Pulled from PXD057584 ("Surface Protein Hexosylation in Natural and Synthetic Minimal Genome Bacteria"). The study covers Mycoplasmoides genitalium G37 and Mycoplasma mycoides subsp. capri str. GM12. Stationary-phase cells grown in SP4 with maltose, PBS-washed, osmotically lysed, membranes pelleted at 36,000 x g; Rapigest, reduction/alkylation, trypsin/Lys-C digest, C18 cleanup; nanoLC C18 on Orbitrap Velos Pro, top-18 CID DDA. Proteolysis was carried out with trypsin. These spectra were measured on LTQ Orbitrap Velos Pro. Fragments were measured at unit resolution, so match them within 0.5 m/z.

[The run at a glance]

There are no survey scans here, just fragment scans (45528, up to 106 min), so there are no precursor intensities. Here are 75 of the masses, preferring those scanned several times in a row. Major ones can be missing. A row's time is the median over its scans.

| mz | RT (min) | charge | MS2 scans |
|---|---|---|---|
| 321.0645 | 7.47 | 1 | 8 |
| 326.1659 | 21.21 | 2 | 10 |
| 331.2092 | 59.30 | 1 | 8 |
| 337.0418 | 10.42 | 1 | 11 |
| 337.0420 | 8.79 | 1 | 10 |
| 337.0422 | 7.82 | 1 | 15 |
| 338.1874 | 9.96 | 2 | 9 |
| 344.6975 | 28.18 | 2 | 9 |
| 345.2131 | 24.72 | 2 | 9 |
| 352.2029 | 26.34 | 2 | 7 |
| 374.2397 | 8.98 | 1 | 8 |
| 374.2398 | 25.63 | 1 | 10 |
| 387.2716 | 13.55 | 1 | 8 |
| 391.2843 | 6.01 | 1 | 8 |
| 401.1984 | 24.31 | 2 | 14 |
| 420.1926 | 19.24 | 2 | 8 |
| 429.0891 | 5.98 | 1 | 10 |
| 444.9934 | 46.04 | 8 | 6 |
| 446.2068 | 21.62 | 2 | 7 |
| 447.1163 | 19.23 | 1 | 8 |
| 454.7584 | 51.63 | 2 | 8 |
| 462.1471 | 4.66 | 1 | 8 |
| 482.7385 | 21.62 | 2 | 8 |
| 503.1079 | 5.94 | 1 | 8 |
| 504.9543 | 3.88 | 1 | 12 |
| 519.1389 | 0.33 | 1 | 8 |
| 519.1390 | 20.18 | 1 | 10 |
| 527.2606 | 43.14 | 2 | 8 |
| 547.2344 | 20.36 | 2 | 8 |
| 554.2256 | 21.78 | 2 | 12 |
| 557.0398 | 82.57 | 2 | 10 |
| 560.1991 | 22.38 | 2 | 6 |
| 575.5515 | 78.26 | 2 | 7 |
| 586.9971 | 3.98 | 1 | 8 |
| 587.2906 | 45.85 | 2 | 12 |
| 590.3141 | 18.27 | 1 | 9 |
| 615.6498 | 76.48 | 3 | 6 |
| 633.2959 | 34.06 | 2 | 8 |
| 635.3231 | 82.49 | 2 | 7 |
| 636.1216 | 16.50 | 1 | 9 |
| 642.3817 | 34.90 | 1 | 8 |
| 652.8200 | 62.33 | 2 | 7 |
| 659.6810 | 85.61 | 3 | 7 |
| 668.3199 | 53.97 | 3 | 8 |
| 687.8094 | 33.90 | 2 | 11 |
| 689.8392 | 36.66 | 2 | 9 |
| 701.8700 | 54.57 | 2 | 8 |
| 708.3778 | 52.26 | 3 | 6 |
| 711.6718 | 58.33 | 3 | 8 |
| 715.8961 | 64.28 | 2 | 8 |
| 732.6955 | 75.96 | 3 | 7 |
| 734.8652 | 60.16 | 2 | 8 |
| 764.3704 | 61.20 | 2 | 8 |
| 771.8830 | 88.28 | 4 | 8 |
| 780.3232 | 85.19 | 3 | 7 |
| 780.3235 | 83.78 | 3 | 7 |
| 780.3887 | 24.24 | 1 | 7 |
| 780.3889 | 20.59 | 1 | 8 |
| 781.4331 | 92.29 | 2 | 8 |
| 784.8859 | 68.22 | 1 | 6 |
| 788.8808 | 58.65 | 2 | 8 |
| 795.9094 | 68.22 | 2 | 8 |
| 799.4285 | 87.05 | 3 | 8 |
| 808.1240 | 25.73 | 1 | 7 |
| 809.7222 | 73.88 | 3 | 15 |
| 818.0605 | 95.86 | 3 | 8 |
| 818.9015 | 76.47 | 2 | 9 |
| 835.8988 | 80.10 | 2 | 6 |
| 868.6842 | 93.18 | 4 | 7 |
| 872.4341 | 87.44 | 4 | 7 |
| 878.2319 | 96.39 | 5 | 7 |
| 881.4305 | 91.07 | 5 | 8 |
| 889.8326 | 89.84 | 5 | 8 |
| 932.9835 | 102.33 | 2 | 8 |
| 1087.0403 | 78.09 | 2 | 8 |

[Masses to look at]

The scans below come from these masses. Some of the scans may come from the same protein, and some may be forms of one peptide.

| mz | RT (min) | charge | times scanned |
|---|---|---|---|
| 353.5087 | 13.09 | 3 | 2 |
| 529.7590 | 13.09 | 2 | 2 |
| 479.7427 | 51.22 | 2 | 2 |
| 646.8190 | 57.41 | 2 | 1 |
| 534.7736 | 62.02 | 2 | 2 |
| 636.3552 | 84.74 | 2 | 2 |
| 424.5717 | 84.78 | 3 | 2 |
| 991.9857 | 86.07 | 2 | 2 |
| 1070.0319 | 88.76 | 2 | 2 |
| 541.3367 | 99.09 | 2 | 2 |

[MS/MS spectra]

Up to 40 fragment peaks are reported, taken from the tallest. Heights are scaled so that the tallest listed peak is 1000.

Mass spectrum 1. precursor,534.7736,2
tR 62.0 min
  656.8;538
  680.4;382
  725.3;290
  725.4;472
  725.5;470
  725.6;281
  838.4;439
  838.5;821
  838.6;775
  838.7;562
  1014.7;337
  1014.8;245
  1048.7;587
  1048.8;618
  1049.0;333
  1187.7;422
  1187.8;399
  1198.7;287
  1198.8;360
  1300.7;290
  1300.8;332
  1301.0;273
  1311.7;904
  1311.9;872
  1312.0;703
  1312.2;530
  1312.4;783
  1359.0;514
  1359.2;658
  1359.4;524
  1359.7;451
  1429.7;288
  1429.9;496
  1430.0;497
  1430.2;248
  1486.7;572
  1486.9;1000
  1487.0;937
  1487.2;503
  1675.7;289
Match: TEIAAFTGMK
Assignment confidence: uncertain
Marked peaks:
m/z 725.4: y7
m/z 838.5: y8

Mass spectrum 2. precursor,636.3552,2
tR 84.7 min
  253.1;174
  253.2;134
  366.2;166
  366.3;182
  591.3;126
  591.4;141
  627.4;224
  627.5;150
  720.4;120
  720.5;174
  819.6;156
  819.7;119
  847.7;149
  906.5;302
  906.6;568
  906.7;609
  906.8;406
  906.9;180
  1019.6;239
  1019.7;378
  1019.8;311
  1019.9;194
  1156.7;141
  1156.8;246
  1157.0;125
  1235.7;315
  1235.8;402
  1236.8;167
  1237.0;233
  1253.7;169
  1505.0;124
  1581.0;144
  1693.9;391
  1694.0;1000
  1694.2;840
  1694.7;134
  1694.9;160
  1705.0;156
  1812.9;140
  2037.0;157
Match: DHLSVFEIAIK
Assignment confidence: favoured
Marked peaks:
m/z 720.5: y6
m/z 819.6: y7
m/z 906.7: y8
m/z 1019.7: y9
m/z 1156.8: y10
m/z 253.1: b2
m/z 366.3: b3
m/z 627.4: prec-H2O 2+

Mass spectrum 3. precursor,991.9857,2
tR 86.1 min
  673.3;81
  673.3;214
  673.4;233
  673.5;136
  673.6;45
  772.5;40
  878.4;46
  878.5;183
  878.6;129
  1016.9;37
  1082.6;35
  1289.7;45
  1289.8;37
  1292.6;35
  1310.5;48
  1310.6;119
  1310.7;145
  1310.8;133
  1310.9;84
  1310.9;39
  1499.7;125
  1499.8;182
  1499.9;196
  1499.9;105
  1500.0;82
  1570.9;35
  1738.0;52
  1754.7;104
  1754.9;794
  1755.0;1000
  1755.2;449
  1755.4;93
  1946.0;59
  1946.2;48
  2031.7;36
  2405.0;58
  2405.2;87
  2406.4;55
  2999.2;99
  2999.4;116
Match: VEPSAPLSWDEVPMNGVR
Assignment confidence: probable
Marked peaks:
m/z 673.4: y6
m/z 772.5: y7
m/z 1289.7: y11
m/z 1499.9: y13
m/z 1570.9: y14
m/z 1755.0: y16
m/z 1082.6: b10
m/z 1310.7: b12
m/z 1738.0: y16-NH3
m/z 1292.6: b12-H2O

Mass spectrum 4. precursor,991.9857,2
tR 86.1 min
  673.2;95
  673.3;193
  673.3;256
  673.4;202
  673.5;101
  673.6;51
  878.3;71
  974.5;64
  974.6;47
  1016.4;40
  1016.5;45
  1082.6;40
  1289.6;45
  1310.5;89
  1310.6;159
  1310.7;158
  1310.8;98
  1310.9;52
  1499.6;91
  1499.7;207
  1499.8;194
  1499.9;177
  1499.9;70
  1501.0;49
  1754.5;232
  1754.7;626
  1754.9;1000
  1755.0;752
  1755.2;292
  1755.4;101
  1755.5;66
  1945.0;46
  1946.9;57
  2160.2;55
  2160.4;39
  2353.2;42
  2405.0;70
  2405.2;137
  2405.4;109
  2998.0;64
Same precursor as scan 3 and at about the same time. The peaks in common include that scan's b10, b12, y6, y11, y13 and y16.
Match: VEPSAPLSWDEVPMNGVR
Assignment confidence: probable
Marked peaks:
m/z 673.3: y6
m/z 1016.5: y9
m/z 1289.6: y11
m/z 1499.7: y13
m/z 1754.9: y16
m/z 878.3: y16 2+
m/z 1082.6: b10
m/z 1310.6: b12

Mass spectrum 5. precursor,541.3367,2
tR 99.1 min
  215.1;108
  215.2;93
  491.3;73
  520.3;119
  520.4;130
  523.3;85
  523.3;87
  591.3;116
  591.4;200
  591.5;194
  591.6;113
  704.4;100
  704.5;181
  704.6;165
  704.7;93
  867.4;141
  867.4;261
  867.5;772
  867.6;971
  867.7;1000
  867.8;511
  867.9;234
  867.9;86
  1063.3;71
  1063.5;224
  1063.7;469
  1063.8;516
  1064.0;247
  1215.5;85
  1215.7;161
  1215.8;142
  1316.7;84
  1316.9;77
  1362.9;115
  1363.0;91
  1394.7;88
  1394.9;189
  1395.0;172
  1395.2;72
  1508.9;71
Match: LTYLAFIIK
Assignment confidence: probable
Marked peaks:
m/z 520.4: y4
m/z 591.4: y5
m/z 704.5: y6
m/z 867.7: y7
m/z 215.1: b2
m/z 491.3: b4

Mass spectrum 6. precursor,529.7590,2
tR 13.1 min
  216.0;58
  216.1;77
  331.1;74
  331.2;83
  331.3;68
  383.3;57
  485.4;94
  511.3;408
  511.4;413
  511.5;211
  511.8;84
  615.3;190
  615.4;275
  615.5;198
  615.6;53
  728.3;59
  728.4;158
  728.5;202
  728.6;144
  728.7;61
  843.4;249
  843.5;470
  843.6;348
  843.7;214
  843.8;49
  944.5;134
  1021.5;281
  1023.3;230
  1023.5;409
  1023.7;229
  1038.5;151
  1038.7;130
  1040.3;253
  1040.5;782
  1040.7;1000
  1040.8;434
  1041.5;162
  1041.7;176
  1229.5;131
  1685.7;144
Match: NTDITETHK
Assignment confidence: probable
Marked peaks:
m/z 615.4: y5
m/z 728.5: y6
m/z 843.5: y7
m/z 944.5: y8
m/z 216.1: b2
m/z 331.2: b3

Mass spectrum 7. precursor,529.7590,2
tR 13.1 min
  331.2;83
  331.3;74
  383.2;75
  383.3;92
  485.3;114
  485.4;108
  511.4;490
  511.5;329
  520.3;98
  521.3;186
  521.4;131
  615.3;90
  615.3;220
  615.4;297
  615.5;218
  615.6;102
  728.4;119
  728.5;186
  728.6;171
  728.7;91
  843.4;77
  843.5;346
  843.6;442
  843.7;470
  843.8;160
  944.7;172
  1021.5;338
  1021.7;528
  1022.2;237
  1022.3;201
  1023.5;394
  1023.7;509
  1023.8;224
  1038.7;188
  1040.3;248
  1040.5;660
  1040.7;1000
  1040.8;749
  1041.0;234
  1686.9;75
The same precursor as scan 6 and at about the same time. Recurring here: scan 6's b3, y5, y6, y7 and y8.
Match: NTDITETHK
Assignment confidence: probable
Marked peaks:
m/z 615.4: y5
m/z 728.5: y6
m/z 843.7: y7
m/z 944.7: y8
m/z 331.2: b3

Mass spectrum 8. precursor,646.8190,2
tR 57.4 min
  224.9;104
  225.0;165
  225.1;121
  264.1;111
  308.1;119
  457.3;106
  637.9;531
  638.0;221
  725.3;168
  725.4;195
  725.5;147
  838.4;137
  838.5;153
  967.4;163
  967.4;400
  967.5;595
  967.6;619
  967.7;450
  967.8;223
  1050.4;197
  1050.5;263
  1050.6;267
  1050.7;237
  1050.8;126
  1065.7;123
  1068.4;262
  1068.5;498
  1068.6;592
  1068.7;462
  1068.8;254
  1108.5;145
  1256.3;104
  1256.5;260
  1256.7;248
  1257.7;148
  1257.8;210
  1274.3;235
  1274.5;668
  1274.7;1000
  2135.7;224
Match: SHTEIAAFTGMK
Assignment confidence: probable
Marked peaks:
m/z 725.4: y7
m/z 838.5: y8
m/z 967.6: y9
m/z 1068.6: y10
m/z 225.0: b2
m/z 1050.6: y10-H2O
m/z 308.1: b3-H2O
m/z 637.9: prec-H2O 2+

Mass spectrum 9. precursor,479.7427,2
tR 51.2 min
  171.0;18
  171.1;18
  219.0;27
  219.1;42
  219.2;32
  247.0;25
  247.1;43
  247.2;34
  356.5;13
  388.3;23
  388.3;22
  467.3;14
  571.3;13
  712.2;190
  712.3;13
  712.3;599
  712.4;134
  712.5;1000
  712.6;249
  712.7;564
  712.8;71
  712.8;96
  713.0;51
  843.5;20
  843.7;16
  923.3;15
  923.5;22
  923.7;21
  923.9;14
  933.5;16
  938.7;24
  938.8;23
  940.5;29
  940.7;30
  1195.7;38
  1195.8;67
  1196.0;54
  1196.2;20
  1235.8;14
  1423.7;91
Match: DMPNINVR
Assignment confidence: probable
Marked peaks:
m/z 388.3: y3
m/z 712.5: y6
m/z 843.5: y7
m/z 247.1: b2
m/z 571.3: b5
m/z 219.1: a2

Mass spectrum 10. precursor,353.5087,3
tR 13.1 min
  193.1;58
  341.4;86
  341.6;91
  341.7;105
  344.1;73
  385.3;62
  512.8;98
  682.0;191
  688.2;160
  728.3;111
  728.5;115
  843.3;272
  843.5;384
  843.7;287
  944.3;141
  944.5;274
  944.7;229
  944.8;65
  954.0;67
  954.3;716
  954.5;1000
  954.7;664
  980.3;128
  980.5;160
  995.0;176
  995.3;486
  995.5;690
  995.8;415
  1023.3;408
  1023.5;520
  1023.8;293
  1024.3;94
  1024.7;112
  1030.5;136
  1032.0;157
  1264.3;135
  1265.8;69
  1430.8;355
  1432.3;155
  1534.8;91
Same neutral mass as scan 6, in a different charge state and at about the same time. Recurring here: scan 6's y6, y7 and y8.
Match: NTDITETHK
Assignment confidence: probable
Marked peaks:
m/z 385.3: y3
m/z 193.1: y3 2+
m/z 728.5: y6
m/z 843.5: y7
m/z 944.5: y8

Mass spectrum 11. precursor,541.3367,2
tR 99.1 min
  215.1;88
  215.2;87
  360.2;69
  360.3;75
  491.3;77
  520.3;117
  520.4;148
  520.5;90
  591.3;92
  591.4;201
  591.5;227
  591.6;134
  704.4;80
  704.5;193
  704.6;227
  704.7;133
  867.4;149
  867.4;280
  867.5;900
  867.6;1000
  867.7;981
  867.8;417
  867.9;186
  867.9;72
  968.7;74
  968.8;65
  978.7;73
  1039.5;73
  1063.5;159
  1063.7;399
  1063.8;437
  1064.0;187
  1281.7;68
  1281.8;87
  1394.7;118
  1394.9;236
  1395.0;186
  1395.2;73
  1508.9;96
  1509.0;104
Same precursor as scan 5 and at about the same time. The peaks in common include that scan's b2, b4, y4, y5, y6 and y7.
Match: LTYLAFIIK
Assignment confidence: probable
Marked peaks:
m/z 520.4: y4
m/z 591.5: y5
m/z 704.6: y6
m/z 867.6: y7
m/z 968.7: y8
m/z 215.1: b2
m/z 491.3: b4
m/z 360.3: b3-H2O

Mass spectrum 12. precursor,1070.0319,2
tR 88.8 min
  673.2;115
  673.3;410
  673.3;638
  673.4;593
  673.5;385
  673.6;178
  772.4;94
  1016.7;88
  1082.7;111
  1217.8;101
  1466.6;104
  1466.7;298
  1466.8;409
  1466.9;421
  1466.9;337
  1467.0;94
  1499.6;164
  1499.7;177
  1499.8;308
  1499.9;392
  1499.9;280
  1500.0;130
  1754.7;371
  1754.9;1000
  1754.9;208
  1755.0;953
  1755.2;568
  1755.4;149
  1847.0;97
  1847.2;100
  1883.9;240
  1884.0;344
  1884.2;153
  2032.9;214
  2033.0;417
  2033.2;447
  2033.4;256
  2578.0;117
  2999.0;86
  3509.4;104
Match: [+57.0215]-VVEPSAPLSWDEVPMNGVR
Assignment confidence: uncertain
Marked peaks:
m/z 673.3: y6
m/z 772.4: y7
m/z 1016.7: y9
m/z 1499.9: y13
m/z 1754.9: y16
m/z 1884.0: y17
m/z 1466.9: b13

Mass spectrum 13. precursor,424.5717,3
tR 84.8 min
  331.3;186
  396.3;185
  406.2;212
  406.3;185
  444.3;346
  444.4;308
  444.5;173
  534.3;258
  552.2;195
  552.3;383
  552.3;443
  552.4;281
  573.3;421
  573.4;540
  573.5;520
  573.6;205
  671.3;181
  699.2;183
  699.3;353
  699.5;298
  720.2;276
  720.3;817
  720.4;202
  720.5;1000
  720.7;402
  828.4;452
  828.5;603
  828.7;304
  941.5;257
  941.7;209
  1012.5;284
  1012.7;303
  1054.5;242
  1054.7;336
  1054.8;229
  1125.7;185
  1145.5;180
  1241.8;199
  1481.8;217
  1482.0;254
Match: DHLSVFEIAIK
Assignment confidence: secure
Marked peaks:
m/z 331.3: y3
m/z 444.3: y4
m/z 573.4: y5
m/z 720.5: y6
m/z 552.3: b5
m/z 699.3: b6
m/z 828.5: b7
m/z 941.5: b8
m/z 1012.7: b9
m/z 1125.7: b10
m/z 534.3: b5-H2O

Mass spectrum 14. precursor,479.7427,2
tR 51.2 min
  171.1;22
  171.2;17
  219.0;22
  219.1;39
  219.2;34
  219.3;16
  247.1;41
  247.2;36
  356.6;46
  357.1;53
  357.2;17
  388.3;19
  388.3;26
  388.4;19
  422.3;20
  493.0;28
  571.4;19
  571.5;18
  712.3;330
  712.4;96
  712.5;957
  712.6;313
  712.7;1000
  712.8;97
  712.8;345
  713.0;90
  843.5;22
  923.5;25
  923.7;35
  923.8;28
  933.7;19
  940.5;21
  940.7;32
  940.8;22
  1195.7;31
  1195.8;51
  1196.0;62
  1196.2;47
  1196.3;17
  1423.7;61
Same precursor as scan 9 and at about the same time. The peaks in common include that scan's b2, b5, y3, y6 and y7.
Match: DMPNINVR
Assignment confidence: probable
Marked peaks:
m/z 388.3: y3
m/z 712.7: y6
m/z 357.1: y6 2+
m/z 843.5: y7
m/z 422.3: y7 2+
m/z 247.1: b2
m/z 571.4: b5
m/z 219.1: a2

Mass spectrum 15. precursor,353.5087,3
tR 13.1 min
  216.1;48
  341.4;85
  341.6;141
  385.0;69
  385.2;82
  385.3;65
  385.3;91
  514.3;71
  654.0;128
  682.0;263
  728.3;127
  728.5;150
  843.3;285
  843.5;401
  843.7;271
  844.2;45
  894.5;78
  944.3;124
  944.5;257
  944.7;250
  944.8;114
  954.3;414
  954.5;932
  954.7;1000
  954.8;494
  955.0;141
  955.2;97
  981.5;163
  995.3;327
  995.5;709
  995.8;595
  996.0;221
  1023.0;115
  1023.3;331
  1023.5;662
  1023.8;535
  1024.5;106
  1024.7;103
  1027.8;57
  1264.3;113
The same precursor as scan 10 and at about the same time. Recurring here: that scan's y3, y6, y7 and y8.
Match: NTDITETHK
Assignment confidence: probable
Marked peaks:
m/z 385.3: y3
m/z 514.3: y4
m/z 728.5: y6
m/z 843.5: y7
m/z 944.5: y8
m/z 216.1: b2
m/z 894.5: b8-H2O

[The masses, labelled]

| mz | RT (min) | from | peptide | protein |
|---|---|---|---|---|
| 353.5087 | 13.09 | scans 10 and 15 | NTDITETHK | pdhC |
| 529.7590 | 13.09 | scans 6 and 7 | NTDITETHK | pdhC |
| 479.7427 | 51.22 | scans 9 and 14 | DMPNINVR | pdhC |
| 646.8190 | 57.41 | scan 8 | SHTEIAAFTGMK | pdhC |
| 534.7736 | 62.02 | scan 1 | TEIAAFTGMK (uncertain) | pdhC, if the peptide is right |
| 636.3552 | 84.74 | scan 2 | DHLSVFEIAIK (uncertain) | pdhC, if the peptide is right |
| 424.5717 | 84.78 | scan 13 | DHLSVFEIAIK | pdhC |
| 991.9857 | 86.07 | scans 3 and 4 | VEPSAPLSWDEVPMNGVR | pdhC |
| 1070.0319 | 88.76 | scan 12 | [+57.0215]-VVEPSAPLSWDEVPMNGVR (only a guess) | pdhC, if the peptide is right |
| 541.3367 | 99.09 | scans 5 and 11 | LTYLAFIIK | pdhC |

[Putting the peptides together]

- Scans 3, 4, 5, 6, 7, 8, 9, 10, 11, 13, 14 and 15: 6 peptides of Dihydrolipoamide acetyltransferase component of pyruvate dehydrogenase complex (pdhC, A0AAE2JT52, Mycoplasma mycoides). These scans cover residues 192-209, 219-239, 255-263, 271-278 and 313-323 of its 428 residues. Scans 1, 2 and 12 may belong here too.